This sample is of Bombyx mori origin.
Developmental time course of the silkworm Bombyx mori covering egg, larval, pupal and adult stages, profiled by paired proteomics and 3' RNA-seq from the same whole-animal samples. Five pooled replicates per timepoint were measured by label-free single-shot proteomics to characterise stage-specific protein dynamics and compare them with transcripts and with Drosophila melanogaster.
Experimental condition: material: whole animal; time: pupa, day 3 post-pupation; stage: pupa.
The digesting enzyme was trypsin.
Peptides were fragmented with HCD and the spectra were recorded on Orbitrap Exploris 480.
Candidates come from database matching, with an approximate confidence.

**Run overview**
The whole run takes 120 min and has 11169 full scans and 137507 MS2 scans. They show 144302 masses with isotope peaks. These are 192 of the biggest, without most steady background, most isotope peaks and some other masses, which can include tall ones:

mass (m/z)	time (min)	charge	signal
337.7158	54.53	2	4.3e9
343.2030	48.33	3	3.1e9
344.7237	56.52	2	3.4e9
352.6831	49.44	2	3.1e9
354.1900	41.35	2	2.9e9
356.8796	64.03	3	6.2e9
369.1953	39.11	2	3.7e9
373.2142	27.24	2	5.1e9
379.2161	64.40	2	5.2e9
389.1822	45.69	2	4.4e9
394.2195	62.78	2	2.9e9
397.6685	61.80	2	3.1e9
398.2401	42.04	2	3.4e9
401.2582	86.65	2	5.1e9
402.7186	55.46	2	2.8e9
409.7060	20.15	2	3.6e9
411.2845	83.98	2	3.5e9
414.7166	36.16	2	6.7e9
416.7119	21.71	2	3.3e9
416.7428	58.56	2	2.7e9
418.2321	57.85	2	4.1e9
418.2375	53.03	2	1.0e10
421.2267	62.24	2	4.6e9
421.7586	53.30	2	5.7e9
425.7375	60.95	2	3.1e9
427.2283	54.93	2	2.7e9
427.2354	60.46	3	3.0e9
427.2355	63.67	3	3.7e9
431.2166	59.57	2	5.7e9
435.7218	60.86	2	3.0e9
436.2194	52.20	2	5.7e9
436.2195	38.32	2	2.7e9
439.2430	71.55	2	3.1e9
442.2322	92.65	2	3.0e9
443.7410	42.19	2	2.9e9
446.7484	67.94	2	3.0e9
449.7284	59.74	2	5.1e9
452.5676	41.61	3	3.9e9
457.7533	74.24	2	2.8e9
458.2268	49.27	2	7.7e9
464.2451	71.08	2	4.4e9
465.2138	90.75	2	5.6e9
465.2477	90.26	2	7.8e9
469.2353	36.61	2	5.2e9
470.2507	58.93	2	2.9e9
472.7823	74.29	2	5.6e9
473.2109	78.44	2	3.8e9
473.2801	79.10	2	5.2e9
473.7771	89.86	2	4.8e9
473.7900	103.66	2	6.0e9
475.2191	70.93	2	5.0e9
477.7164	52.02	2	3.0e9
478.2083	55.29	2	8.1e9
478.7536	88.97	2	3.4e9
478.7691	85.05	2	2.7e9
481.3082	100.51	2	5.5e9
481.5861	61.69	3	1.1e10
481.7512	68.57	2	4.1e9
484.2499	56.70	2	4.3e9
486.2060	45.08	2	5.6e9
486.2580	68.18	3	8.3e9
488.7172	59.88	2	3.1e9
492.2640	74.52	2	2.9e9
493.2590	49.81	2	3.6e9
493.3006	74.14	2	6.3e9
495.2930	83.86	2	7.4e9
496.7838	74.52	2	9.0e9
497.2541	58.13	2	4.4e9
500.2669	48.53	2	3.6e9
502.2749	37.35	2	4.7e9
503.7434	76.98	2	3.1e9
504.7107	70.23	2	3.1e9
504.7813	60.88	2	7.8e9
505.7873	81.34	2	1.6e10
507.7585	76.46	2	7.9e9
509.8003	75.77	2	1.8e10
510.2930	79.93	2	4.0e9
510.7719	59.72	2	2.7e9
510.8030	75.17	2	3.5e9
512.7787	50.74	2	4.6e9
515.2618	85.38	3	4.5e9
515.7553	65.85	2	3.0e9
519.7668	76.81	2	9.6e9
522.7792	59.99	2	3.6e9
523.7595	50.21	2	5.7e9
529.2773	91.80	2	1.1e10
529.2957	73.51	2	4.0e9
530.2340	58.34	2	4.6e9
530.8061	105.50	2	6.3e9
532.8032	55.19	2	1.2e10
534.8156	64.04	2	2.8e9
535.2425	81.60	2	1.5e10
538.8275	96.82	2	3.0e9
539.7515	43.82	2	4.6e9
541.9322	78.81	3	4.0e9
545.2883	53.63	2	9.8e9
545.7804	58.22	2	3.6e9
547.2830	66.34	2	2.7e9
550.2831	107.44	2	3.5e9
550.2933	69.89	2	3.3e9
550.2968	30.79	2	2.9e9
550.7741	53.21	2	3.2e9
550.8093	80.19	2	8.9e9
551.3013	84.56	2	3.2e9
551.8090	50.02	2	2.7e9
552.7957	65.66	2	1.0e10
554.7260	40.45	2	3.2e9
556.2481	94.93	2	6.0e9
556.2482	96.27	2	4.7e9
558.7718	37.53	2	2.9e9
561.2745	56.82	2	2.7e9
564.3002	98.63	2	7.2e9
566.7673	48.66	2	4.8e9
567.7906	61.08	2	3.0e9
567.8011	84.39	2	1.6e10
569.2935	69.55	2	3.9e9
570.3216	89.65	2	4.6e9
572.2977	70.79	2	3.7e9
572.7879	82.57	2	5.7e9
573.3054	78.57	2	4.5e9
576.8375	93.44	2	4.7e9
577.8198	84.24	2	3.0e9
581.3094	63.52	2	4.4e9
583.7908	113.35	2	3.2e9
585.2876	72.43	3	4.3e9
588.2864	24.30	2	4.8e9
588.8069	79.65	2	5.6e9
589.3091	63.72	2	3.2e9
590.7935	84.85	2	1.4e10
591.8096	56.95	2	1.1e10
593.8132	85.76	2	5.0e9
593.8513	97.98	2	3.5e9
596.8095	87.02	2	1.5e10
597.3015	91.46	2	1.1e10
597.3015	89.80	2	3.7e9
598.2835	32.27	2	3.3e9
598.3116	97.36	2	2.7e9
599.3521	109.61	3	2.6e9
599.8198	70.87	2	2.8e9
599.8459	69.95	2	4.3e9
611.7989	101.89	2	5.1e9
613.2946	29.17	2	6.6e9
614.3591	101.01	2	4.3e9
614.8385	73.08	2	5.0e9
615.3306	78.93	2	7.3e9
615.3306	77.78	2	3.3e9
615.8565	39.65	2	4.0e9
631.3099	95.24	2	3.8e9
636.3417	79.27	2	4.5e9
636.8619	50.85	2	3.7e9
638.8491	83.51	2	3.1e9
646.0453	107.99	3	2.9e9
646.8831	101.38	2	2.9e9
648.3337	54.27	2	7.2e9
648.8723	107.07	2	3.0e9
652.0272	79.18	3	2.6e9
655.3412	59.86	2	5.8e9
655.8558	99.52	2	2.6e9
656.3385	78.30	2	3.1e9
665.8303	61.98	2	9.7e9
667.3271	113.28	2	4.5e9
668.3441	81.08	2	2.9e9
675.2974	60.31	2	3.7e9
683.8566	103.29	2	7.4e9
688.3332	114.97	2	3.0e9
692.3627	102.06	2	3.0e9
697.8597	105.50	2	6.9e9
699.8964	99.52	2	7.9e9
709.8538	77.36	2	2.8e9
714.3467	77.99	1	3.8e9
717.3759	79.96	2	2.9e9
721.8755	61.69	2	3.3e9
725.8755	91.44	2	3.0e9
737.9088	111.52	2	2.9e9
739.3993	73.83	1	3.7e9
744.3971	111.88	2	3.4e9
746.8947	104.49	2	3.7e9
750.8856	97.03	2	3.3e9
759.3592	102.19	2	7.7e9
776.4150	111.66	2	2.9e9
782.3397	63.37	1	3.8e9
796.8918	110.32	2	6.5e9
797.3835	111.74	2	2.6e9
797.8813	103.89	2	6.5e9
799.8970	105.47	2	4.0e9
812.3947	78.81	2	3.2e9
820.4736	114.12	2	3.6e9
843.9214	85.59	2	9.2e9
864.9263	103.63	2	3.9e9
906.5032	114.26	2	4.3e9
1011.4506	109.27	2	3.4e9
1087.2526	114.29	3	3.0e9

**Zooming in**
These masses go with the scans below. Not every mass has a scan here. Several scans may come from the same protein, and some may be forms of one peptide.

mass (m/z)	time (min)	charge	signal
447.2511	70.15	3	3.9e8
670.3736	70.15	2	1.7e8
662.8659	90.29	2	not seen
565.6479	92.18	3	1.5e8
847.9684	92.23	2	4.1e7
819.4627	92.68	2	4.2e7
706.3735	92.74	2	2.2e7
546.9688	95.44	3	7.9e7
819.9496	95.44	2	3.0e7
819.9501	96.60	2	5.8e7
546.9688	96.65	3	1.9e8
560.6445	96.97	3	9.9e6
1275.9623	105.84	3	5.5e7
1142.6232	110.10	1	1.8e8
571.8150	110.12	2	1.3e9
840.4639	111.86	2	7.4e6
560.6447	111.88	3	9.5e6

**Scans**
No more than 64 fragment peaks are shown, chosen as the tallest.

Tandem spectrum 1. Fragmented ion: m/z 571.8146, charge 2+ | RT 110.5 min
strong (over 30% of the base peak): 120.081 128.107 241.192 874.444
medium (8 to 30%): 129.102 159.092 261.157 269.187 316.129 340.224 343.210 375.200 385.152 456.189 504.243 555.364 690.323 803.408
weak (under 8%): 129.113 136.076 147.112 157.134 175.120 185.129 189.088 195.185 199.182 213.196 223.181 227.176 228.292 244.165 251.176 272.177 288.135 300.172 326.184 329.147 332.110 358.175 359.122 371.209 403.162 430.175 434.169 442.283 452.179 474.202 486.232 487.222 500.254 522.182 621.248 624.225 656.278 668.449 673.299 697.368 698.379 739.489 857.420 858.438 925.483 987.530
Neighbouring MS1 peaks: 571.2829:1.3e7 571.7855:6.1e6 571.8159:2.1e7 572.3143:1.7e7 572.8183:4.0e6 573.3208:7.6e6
Matches:
* [+42.0106]-LIALWENNK [85%]
From: Low molecular mass lipoprotein 3 (LP3, Q00802) (or a close relative)
Annotation:
- a1+, 128.107
- y1-H2O+, 129.102
- y1+, 147.112
- internal-IA-CO, 157.134
- immonium W, 159.092
- internal-IA, 185.129
- a2+, 241.192
- b2-H2O+, 251.176
- y2+, 261.157
- b2+, 269.187
- internal-LW-CO, 272.177
- internal-WE-CO, 288.135
- internal-LW, 300.172
- internal-WE, 316.129
- b3+, 340.224
- y3-NH3+, 358.175
- internal-ALW, 371.209
- y3+, 375.200
- internal-WEN, 430.175
- y4-H2O+, 486.232
- internal-ALWE, 500.254
- y4+, 504.243
- y5-NH3+, 673.299
- y5+, 690.323
- y6+, 803.408
- y7-NH3+, 857.420
- y7+, 874.444
- y8+, 987.530

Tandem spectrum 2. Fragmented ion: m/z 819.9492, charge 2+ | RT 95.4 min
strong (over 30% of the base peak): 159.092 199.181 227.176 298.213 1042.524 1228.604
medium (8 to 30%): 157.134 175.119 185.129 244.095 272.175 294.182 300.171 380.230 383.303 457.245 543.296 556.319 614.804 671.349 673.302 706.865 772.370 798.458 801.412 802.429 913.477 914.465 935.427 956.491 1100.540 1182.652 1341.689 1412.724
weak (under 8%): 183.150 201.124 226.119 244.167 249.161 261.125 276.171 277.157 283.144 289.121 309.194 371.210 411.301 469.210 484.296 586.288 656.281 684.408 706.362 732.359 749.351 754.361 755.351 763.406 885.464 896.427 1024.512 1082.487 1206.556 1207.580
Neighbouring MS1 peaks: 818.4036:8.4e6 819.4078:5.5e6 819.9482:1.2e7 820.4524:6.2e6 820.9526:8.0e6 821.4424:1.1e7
Matches:
* LIALWEN[+0.9840]NKVYFK [95%]
From: Low molecular mass lipoprotein 3 (LP3, Q00802) (or a close relative)
Annotation:
- internal-IA-CO, 157.134
- immonium W, 159.092
- internal-IA, 185.129
- a2+, 199.181
- b2+, 227.176
- internal-LW-CO, 272.175
- y2-H2O+, 276.171
- y2-NH3+, 277.157
- y2+, 294.182
- b3+, 298.213
- internal-LW, 300.171
- internal-ALW, 371.210
- a4+, 383.303
- b4+, 411.301
- y3+, 457.245
- internal-IALW, 484.296
- y4+, 556.319
- y9++, 614.804
- y10++, 671.349
- y5+, 684.408
- y11++, 706.865
- y12++, 763.406
- y6+, 798.458
- y7+, 913.477
- y8-H2O+, 1024.512
- y8+, 1042.524
- b10+, 1182.652
- y9+, 1228.604
- y10+, 1341.689
- y11+, 1412.724

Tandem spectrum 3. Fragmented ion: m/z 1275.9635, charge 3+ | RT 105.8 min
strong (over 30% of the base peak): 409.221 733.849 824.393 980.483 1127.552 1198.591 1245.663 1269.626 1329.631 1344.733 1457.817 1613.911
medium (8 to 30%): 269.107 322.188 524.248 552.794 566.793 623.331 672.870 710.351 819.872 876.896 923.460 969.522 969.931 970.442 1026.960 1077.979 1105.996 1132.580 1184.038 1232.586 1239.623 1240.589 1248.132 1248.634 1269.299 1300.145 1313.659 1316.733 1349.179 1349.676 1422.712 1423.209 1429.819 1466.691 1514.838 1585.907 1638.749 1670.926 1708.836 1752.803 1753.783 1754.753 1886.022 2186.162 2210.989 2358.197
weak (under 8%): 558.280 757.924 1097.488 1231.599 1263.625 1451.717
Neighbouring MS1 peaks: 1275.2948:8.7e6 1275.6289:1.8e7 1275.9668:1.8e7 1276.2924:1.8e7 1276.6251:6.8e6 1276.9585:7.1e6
Matches:
* ILNTERNQYLVLGVGTNWNGDHMAFGVNSVDSFR selected as M+2 [99%]
From: Low molecular mass lipoprotein 3 (LP3, Q00802) (or a close relative)
Annotation:
- internal-HM, 269.107
- y2+, 322.188
- y3+, 409.221
- y4+, 524.248
- b9-NH3++, 558.280
- b9++, 566.793
- b10++, 623.331
- b11++, 672.870
- y6+, 710.351
- y13++, 733.849
- b13++, 757.924
- y15++, 819.872
- y7+, 824.393
- y16++, 876.896
- y8+, 923.460
- b8+, 969.522
- y17++, 969.931
- y9+, 980.483
- y18++, 1026.960
- y20-NH3++, 1097.488
- y20++, 1105.996
- y10+, 1127.552
- b9+, 1132.580
- y22++, 1184.038
- y11+, 1198.591
- b22-NH3++, 1239.623
- y23++, 1240.589
- b10+, 1245.663
- b22++, 1248.132
- b22++ iso1, 1248.634
- precursor-H2O+++, 1269.299
- precursor-NH3+++, 1269.626
- b23++, 1313.659
- a11+, 1316.733
- y12+, 1329.631
- b11+, 1344.733
- b24++, 1349.179
- b24++ iso1, 1349.676
- b25++, 1422.712
- b25++ iso1, 1423.209
- a12+, 1429.819
- b12+, 1457.817
- y13+, 1466.691
- b13+, 1514.838
- a14+, 1585.907
- b14+, 1613.911
- y15+, 1638.749
- b15+, 1670.926
- b17+, 1886.022
- b19+, 2186.162
- y20+, 2210.989
- b21+, 2358.197

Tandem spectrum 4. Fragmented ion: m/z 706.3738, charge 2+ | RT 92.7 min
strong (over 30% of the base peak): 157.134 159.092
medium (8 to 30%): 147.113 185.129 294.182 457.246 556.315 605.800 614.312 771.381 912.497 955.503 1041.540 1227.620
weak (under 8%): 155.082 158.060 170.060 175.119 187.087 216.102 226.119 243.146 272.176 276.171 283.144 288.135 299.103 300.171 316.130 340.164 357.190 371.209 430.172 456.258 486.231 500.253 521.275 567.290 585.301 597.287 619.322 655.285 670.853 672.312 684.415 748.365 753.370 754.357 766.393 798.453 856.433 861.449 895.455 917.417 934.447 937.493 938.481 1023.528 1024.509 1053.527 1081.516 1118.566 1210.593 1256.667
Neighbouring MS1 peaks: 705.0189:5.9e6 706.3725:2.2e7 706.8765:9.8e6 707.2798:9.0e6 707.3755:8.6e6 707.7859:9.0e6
Against scan 2, this peptide measures about 227.15 Da lighter. Shared peaks include that scan's y2+, y3+, y4+, y5+ and y6+. Moved by the same mass: that scan's b10+ to 955.503 (b8+ here).
Matches:
* ALWENNKVYFK [99%]
From: Low molecular mass lipoprotein 3 (LP3, Q00802) (or a close relative)
Annotation:
- y1+, 147.113
- a2+, 157.134
- immonium W, 159.092
- b2+, 185.129
- internal-NK, 243.146
- internal-LW-CO, 272.176
- y2-H2O+, 276.171
- internal-WE-CO, 288.135
- y2+, 294.182
- internal-LW, 300.171
- internal-WE, 316.130
- internal-NNK, 357.190
- b3+, 371.209
- internal-WEN, 430.172
- internal-NNKV, 456.258
- y3+, 457.246
- internal-ENNK, 486.231
- b4+, 500.253
- y8++, 521.275
- y4+, 556.315
- y9-NH3++, 605.800
- y9++, 614.312
- y10++, 670.853
- y5+, 684.415
- y6+, 798.453
- b7+, 856.433
- y7+, 912.497
- b8-H2O+, 937.493
- b8-NH3+, 938.481
- b8+, 955.503
- y8-H2O+, 1023.528
- y8-NH3+, 1024.509
- y8+, 1041.540
- b9+, 1118.566
- y9-NH3+, 1210.593
- y9+, 1227.620

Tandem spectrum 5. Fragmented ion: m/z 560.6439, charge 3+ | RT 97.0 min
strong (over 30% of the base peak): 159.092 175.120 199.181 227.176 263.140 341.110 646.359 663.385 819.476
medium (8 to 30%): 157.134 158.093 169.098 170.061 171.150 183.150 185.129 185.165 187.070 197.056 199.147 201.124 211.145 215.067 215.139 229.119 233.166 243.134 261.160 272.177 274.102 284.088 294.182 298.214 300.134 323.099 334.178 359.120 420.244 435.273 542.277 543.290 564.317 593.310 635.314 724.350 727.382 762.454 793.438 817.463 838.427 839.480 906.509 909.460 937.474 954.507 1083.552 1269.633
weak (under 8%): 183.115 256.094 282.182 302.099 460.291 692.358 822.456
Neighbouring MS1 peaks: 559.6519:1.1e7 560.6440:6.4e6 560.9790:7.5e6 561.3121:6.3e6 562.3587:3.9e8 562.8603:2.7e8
Matches:
* LIALWENNK[+42.0106]VYFK [35%]
From: Low molecular mass lipoprotein 3 (LP3, Q00802) (or a close relative), if the peptide is right
Annotation:
- immonium W, 159.092
- a2+, 199.181
- b2+, 227.176
- y2+, 294.182
- b3+, 298.214
- y8++, 542.277
- y9++, 635.314
- y11++, 727.382
- b7-H2O+, 822.456
- b8-NH3+, 937.474
- b8+, 954.507
- y8+, 1083.552
- y9+, 1269.633

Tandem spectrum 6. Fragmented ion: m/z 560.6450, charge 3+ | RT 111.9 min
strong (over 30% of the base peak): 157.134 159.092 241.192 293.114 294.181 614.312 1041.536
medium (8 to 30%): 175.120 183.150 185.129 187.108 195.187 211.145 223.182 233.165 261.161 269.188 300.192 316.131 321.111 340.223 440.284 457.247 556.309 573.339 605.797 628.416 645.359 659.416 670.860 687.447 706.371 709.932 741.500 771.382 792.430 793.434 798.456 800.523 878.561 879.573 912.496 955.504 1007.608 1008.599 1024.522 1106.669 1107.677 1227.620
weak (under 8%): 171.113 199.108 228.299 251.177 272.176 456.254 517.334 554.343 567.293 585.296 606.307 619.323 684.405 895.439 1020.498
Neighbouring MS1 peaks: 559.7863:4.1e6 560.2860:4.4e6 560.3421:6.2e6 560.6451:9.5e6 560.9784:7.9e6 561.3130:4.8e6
Compared with scan 1, this peptide measures about 537.30 Da heavier. Recurring here: that scan's b2+ and b3+. Shifted by that mass: scan 1's y1+ to 684.405 (y5+ here), y2+ to 798.456 (y6+ here), y3+ to 912.496 (y7+ here), y4+ to 1041.536 (y8+ here), y5+ to 1227.620 (y9+ here).
Matches:
* [+42.0106]-LIALWENNKVYFK [75%]
From: Low molecular mass lipoprotein 3 (LP3, Q00802) (or a close relative), if the peptide is right
Annotation:
- internal-IA-CO, 157.134
- immonium W, 159.092
- internal-IA, 185.129
- a2+, 241.192
- b2-H2O+, 251.177
- b2+, 269.188
- y2+, 294.181
- internal-WE, 316.131
- b3+, 340.223
- internal-NNKV, 456.254
- y3+, 457.247
- y4+, 556.309
- y9-NH3++, 605.797
- y9++, 614.312
- y10++, 670.860
- y5+, 684.405
- y11++, 706.371
- y6+, 798.456
- y7+, 912.496
- y8-NH3+, 1024.522
- y8+, 1041.536
- y9+, 1227.620

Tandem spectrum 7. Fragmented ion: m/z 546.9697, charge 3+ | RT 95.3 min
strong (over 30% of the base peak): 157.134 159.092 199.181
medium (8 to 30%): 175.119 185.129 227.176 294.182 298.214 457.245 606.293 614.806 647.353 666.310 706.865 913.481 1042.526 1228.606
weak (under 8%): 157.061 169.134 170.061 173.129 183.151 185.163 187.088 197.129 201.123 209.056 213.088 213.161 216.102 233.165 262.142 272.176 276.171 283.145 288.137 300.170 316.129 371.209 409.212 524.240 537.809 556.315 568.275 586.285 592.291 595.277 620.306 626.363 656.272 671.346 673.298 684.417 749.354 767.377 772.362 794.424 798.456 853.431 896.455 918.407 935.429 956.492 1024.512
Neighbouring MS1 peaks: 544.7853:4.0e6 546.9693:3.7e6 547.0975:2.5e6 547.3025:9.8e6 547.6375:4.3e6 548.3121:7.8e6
The same neutral mass as scan 2, in a different charge state and at about the same time. Recurring here: that scan's y5+, y6+, y7+, y8+, y9+, y9++, y10++ and y11++.
Matches:
* LIALWEN[+0.9840]NKVYFK [95%]
From: Low molecular mass lipoprotein 3 (LP3, Q00802) (or a close relative)
Annotation:
- internal-IA-CO, 157.134
- immonium W, 159.092
- internal-IA, 185.129
- a2+, 199.181
- b2+, 227.176
- internal-LW-CO, 272.176
- y2-H2O+, 276.171
- internal-WE-CO, 288.137
- y2+, 294.182
- b3+, 298.214
- internal-LW, 300.170
- internal-WE, 316.129
- internal-ALW, 371.209
- y3+, 457.245
- y4+, 556.315
- y9-NH3++, 606.293
- y9++, 614.806
- y10++, 671.346
- y5+, 684.417
- y11++, 706.865
- y6+, 798.456
- y7-NH3+, 896.455
- y7+, 913.481
- y8-H2O+, 1024.512
- y8+, 1042.526
- y9+, 1228.606

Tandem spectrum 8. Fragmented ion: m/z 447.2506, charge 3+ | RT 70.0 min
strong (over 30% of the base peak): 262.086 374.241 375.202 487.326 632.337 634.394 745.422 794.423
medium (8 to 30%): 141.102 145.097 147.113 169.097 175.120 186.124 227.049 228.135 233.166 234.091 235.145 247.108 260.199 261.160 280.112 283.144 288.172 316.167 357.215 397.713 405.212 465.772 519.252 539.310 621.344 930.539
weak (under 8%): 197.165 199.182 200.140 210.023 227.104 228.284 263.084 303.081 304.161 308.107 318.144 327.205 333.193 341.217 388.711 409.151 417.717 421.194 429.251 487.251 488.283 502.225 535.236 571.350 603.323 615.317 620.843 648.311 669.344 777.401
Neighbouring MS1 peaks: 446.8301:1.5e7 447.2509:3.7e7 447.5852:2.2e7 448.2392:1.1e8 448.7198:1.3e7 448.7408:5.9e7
Matches:
* VYFK[+57.0215]ILNTER [90%]
From: Low molecular mass lipoprotein 3 (LP3, Q00802) (or a close relative)
Annotation:
- y1+, 175.120
- a2+, 235.145
- y2+, 304.161
- internal-ILN, 341.217
- y3+, 405.212
- y7++, 465.772
- y4-NH3+, 502.225
- y4+, 519.252
- y8++, 539.310
- y5-NH3+, 615.317
- y9++, 620.843
- y5+, 632.337
- y6+, 745.422
- y7+, 930.539

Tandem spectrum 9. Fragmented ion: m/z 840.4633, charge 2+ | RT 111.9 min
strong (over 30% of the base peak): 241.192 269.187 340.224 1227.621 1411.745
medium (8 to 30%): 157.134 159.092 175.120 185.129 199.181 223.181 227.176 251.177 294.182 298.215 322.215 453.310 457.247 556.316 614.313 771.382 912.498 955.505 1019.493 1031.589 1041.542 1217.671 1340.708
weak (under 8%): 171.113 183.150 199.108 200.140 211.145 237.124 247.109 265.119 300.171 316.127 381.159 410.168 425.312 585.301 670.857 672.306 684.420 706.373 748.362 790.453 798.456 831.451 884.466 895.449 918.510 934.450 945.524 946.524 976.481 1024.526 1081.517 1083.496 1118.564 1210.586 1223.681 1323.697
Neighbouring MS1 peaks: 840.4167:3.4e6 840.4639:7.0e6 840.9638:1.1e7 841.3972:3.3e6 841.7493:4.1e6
Against scan 1, the neutral mass is about 537.30 Da heavier. Shared peaks include scan 1's b2+ and b3+. Moved by the same mass: that scan's y2+ to 798.456 (y6+ here), y3+ to 912.498 (y7+ here), y4+ to 1041.542 (y8+ here), y5+ to 1227.621 (y9+ here), y6+ to 1340.708 (y10+ here).
Matches:
* [+42.0106]-LIALWENNKVYFK [75%]
From: Low molecular mass lipoprotein 3 (LP3, Q00802) (or a close relative), if the peptide is right
Annotation:
- internal-IA-CO, 157.134
- immonium W, 159.092
- internal-IA, 185.129
- a2+, 241.192
- b2-H2O+, 251.177
- b2+, 269.187
- y2+, 294.182
- internal-IAL, 298.215
- internal-LW, 300.171
- b3-H2O+, 322.215
- b3+, 340.224
- a4+, 425.312
- b4+, 453.310
- y3+, 457.247
- y4+, 556.316
- y9++, 614.313
- y10++, 670.857
- y11++, 706.373
- y6+, 798.456
- y7+, 912.498
- y8+, 1041.542
- y9-NH3+, 1210.586
- b10+, 1223.681
- y9+, 1227.621
- y10+, 1340.708
- y11+, 1411.745

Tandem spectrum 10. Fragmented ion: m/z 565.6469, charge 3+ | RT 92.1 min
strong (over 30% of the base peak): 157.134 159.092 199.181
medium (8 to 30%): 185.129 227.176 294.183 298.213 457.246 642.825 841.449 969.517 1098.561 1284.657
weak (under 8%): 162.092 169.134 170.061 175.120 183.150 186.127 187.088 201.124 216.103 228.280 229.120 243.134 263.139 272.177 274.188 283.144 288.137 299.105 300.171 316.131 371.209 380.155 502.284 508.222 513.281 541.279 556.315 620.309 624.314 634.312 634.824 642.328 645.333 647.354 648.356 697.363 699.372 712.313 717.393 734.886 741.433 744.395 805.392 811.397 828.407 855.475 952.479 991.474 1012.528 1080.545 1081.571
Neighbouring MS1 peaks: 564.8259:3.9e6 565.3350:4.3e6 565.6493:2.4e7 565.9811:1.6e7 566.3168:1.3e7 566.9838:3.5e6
Relative to scan 7, the neutral mass is about 56.03 Da heavier. Recurring here: scan 7's b2+, b3+, y2+, y3+ and y4+. Moved by the same mass, divided by the ion's charge: scan 7's y7+ to 969.517, y8+ to 1098.561, y9++ to 642.825, y10++ to 699.372, y11++ to 734.886.
Matches:
* LIALWENNK[+57.0215]VYFK [90%]
From: Low molecular mass lipoprotein 3 (LP3, Q00802) (or a close relative)
Annotation:
- internal-IA-CO, 157.134
- immonium W, 159.092
- internal-IA, 185.129
- a2+, 199.181
- b2+, 227.176
- internal-VY, 263.139
- internal-LW-CO, 272.177
- internal-WE-CO, 288.137
- y2+, 294.183
- b3+, 298.213
- internal-LW, 300.171
- internal-WE, 316.131
- internal-ALW, 371.209
- y3+, 457.246
- internal-NNK[+57.0215]V, 513.281
- y4+, 556.315
- y9-NH3++, 634.312
- y9++, 642.825
- y10++, 699.372
- y11++, 734.886
- y5+, 741.433
- y6+, 855.475
- y7+, 969.517
- y8-H2O+, 1080.545
- y8+, 1098.561

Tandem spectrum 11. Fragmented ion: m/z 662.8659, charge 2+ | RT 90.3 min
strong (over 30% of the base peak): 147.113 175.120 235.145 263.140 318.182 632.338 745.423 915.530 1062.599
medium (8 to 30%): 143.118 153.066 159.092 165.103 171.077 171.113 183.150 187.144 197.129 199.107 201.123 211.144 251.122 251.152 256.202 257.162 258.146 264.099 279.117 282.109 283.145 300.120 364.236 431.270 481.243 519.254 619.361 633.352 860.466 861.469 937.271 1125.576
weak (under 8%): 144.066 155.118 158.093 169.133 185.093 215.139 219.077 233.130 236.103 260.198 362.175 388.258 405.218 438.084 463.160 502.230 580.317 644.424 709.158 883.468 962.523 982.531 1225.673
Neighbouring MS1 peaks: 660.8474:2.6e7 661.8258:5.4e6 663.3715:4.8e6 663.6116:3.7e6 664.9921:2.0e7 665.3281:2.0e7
Relative to scan 8, the neutral mass is about 15.01 Da lighter. Recurring here: scan 8's y1+, y4+, y5+ and y6+. Shifted by that mass: scan 8's y7+ to 915.530.
Matches:
* VYFK[+42.0106]ILNTER [90%]
From: Low molecular mass lipoprotein 3 (LP3, Q00802) (or a close relative)
Annotation:
- immonium K(ac), 143.118
- y1-NH3+, 158.093
- y1+, 175.120
- a2+, 235.145
- b2+, 263.140
- internal-FK[+42.0106], 318.182
- internal-FK[+42.0106]I, 431.270
- internal-YFK[+42.0106], 481.243
- y4-NH3+, 502.230
- y4+, 519.254
- b4+, 580.317
- y5+, 632.338
- y6+, 745.423
- y7+, 915.530
- y8+, 1062.599
- y9+, 1225.673

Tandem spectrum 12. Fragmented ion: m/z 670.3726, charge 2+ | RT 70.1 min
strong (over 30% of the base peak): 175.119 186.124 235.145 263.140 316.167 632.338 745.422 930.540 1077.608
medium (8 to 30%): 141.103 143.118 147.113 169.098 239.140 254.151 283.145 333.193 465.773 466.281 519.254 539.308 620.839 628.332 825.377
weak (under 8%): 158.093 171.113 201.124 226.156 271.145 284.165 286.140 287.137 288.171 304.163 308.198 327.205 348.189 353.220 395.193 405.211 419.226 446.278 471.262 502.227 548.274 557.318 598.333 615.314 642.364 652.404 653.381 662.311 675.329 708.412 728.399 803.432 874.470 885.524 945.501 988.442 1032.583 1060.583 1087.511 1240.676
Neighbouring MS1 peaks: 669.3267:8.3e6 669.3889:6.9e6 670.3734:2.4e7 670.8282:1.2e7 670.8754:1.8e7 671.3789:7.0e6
The same neutral mass as scan 8, at another charge and at about the same time. The peaks in common include scan 8's y3+, y4+, y5+, y6+, y7+, y7++, y8++ and y9++.
Matches:
* VYFK[+57.0215]ILNTER [90%]
From: Low molecular mass lipoprotein 3 (LP3, Q00802) (or a close relative)
Annotation:
- y1-NH3+, 158.093
- y1+, 175.119
- a2+, 235.145
- b2+, 263.140
- y2-NH3+, 287.137
- y2+, 304.163
- internal-FK[+57.0215], 333.193
- y3+, 405.211
- internal-FK[+57.0215]I, 446.278
- y7++, 465.773
- y4-NH3+, 502.227
- y4+, 519.254
- y8++, 539.308
- y5-NH3+, 615.314
- y9++, 620.839
- y5+, 632.338
- b5+, 708.412
- y6-NH3+, 728.399
- y6+, 745.422
- y7+, 930.540
- y8-NH3+, 1060.583
- y8+, 1077.608
- y9+, 1240.676

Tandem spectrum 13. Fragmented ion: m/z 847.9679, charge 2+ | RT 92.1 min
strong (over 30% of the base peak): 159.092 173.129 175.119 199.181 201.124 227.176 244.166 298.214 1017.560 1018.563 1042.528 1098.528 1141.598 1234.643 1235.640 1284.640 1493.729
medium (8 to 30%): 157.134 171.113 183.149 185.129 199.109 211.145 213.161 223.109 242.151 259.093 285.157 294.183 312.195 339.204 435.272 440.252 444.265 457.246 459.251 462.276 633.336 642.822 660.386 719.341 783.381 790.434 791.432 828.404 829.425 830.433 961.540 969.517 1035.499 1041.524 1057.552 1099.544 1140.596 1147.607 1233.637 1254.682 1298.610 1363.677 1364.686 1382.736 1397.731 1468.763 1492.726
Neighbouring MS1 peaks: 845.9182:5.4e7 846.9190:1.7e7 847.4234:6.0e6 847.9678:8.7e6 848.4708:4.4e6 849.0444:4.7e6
Same neutral mass as scan 10, at another charge and at about the same time. Recurring here: that scan's b2+, b3+, y2+, y3+, y7+ and y9++.
Matches:
* LIALWENNK[+57.0215]VYFK [70%]
From: Low molecular mass lipoprotein 3 (LP3, Q00802) (or a close relative), if the peptide is right
Annotation:
- immonium W, 159.092
- a2+, 199.181
- b2+, 227.176
- y2+, 294.183
- b3+, 298.214
- y3+, 457.246
- y9++, 642.822
- y12++, 791.432
- y7+, 969.517
- y9+, 1284.640
- y10+, 1397.731
- y11+, 1468.763

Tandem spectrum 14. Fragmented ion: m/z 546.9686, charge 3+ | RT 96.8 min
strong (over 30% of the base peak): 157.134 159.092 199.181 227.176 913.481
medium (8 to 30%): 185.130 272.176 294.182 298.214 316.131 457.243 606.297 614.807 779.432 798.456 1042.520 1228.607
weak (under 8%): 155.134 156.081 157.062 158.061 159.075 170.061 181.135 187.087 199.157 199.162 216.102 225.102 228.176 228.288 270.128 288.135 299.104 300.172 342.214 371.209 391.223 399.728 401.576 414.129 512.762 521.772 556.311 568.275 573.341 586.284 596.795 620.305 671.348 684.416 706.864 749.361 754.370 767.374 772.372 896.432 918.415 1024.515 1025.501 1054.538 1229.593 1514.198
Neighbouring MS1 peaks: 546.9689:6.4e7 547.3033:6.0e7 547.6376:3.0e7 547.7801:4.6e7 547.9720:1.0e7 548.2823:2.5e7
Same neutral mass as scan 2, at another charge. Recurring here: scan 2's y5+, y6+, y7+, y8+, y9+, y9++, y10++ and y11++.
Matches:
* LIALWEN[+0.9840]NKVYFK [98%]
From: Low molecular mass lipoprotein 3 (LP3, Q00802) (or a close relative)
Annotation:
- internal-IA-CO, 157.134
- immonium W, 159.092
- internal-IA, 185.130
- a2+, 199.181
- b2+, 227.176
- internal-LW-CO, 272.176
- internal-WE-CO, 288.135
- y2+, 294.182
- b3+, 298.214
- internal-LW, 300.172
- internal-WE, 316.131
- internal-NKV, 342.214
- internal-ALW, 371.209
- y6-NH3++, 391.223
- y6++, 399.728
- y3+, 457.243
- y8-H2O++, 512.762
- y8++, 521.772
- y4+, 556.311
- y9-NH3++, 606.297
- y9++, 614.807
- y10++, 671.348
- y5+, 684.416
- y11++, 706.864
- y6+, 798.456
- y7+, 913.481
- y8-H2O+, 1024.515
- y8-NH3+, 1025.501
- y8+, 1042.520
- y9+, 1228.607

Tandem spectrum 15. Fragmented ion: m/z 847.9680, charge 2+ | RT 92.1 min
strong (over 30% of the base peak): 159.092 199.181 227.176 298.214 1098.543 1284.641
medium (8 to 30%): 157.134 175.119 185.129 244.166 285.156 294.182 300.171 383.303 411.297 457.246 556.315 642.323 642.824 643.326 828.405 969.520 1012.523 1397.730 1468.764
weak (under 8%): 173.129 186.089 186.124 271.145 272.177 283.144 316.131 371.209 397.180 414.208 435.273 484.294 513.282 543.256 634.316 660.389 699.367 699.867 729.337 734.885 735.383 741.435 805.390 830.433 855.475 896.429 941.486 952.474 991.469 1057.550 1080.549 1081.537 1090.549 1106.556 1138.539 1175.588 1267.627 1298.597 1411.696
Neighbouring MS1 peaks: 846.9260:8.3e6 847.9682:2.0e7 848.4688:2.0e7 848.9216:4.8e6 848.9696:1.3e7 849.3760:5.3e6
Same neutral mass as scan 10, at another charge and at about the same time. The peaks in common include scan 10's y3+, y4+, y5+, y6+, y7+, y9++, y10++ and y11++.
Matches:
* LIALWENNK[+57.0215]VYFK [90%]
From: Low molecular mass lipoprotein 3 (LP3, Q00802) (or a close relative)
Annotation:
- internal-IA-CO, 157.134
- immonium W, 159.092
- internal-IA, 185.129
- a2+, 199.181
- b2+, 227.176
- internal-LW-CO, 272.177
- y2+, 294.182
- b3+, 298.214
- internal-LW, 300.171
- internal-WE, 316.131
- internal-ALW, 371.209
- a4+, 383.303
- b4+, 411.297
- internal-NNK[+57.0215], 414.208
- y3+, 457.246
- internal-IALW, 484.294
- internal-NNK[+57.0215]V, 513.282
- internal-LWEN, 543.256
- y4+, 556.315
- y9-NH3++, 634.316
- y9++, 642.824
- y9++ iso1, 643.326
- y10++, 699.367
- y10++ iso1, 699.867
- y11++, 734.885
- y11++ iso1, 735.383
- y5+, 741.435
- y6+, 855.475
- y7+, 969.520
- y8-H2O+, 1080.549
- y8-NH3+, 1081.537
- y9+, 1284.641
- y10+, 1397.730
- y11+, 1468.764

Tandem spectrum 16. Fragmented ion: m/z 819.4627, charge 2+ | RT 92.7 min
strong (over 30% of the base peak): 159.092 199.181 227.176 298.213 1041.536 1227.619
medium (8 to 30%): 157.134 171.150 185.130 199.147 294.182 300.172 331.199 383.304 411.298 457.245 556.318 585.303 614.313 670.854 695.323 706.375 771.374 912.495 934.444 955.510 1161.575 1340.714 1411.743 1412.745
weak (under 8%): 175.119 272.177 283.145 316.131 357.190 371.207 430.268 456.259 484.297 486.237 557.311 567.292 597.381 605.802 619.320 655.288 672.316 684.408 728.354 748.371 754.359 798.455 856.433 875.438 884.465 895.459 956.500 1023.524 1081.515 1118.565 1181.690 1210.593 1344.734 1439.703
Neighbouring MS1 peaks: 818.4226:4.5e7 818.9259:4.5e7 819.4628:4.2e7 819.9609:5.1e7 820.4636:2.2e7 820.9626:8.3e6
Compared with scan 10, this peptide measures about 57.01 Da lighter. The peaks in common include scan 10's b2+, b3+, y2+, y3+ and y4+. Moved by the same mass, divided by the ion's charge: that scan's y6+ to 798.455, y7+ to 912.495, y8+ to 1041.536, y9++ to 614.313, y10++ to 670.854.
Matches:
* LIALWENNKVYFK [90%]
From: Low molecular mass lipoprotein 3 (LP3, Q00802) (or a close relative)
Annotation:
- internal-IA-CO, 157.134
- immonium W, 159.092
- internal-IA, 185.130
- a2+, 199.181
- b2+, 227.176
- internal-LW-CO, 272.177
- y2+, 294.182
- b3+, 298.213
- internal-LW, 300.172
- internal-WE, 316.131
- internal-NNK, 357.190
- internal-ALW, 371.207
- a4+, 383.304
- b4+, 411.298
- internal-NNKV, 456.259
- y3+, 457.245
- internal-IALW, 484.297
- y4+, 556.318
- b5+, 597.381
- y9-NH3++, 605.802
- y9++, 614.313
- y10++, 670.854
- y5+, 684.408
- y11++, 706.375
- y6+, 798.455
- y7+, 912.495
- y8-H2O+, 1023.524
- y8+, 1041.536
- y9-NH3+, 1210.593
- y9+, 1227.619
- y10+, 1340.714
- b11+, 1344.734
- y11+, 1411.743
- y11+ iso1, 1412.745

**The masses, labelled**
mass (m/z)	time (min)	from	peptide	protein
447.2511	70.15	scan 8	VYFK[+57.0215]ILNTER	LP3 (or a close relative)
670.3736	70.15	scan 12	VYFK[+57.0215]ILNTER	LP3 (or a close relative)
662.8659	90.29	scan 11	VYFK[+42.0106]ILNTER	LP3 (or a close relative)
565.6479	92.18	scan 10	LIALWENNK[+57.0215]VYFK	LP3 (or a close relative)
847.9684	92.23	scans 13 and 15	LIALWENNK[+57.0215]VYFK	LP3 (or a close relative)
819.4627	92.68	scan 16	LIALWENNKVYFK	LP3 (or a close relative)
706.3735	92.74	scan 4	ALWENNKVYFK	LP3 (or a close relative)
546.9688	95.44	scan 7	LIALWEN[+0.9840]NKVYFK	LP3 (or a close relative)
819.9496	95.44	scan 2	LIALWEN[+0.9840]NKVYFK	LP3 (or a close relative)
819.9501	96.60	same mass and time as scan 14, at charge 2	LIALWEN[+0.9840]NKVYFK	LP3 (or a close relative)
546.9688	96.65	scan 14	LIALWEN[+0.9840]NKVYFK	LP3 (or a close relative)
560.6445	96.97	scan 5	LIALWENNK[+42.0106]VYFK (only a guess)	LP3 (or a close relative), if the peptide is right
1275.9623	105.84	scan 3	ILNTERNQYLVLGVGTNWNGDHMAFGVNSVDSFR selected as M+2	LP3 (or a close relative)
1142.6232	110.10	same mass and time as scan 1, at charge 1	[+42.0106]-LIALWENNK	LP3 (or a close relative)
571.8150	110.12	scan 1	[+42.0106]-LIALWENNK	LP3 (or a close relative)
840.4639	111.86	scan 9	[+42.0106]-LIALWENNKVYFK (uncertain)	LP3 (or a close relative), if the peptide is right
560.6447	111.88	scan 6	[+42.0106]-LIALWENNKVYFK (uncertain)	LP3 (or a close relative), if the peptide is right

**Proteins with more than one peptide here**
- Scans 1, 2, 3, 4, 7, 8, 10, 11, 12, 14, 15 and 16: 5 peptides of Low molecular mass lipoprotein 3 (LP3, Q00802). These scans cover residues 148-194 of its 256 residues. Each could also come from a close relative. Scans 5, 6, 9 and 13 may belong here too.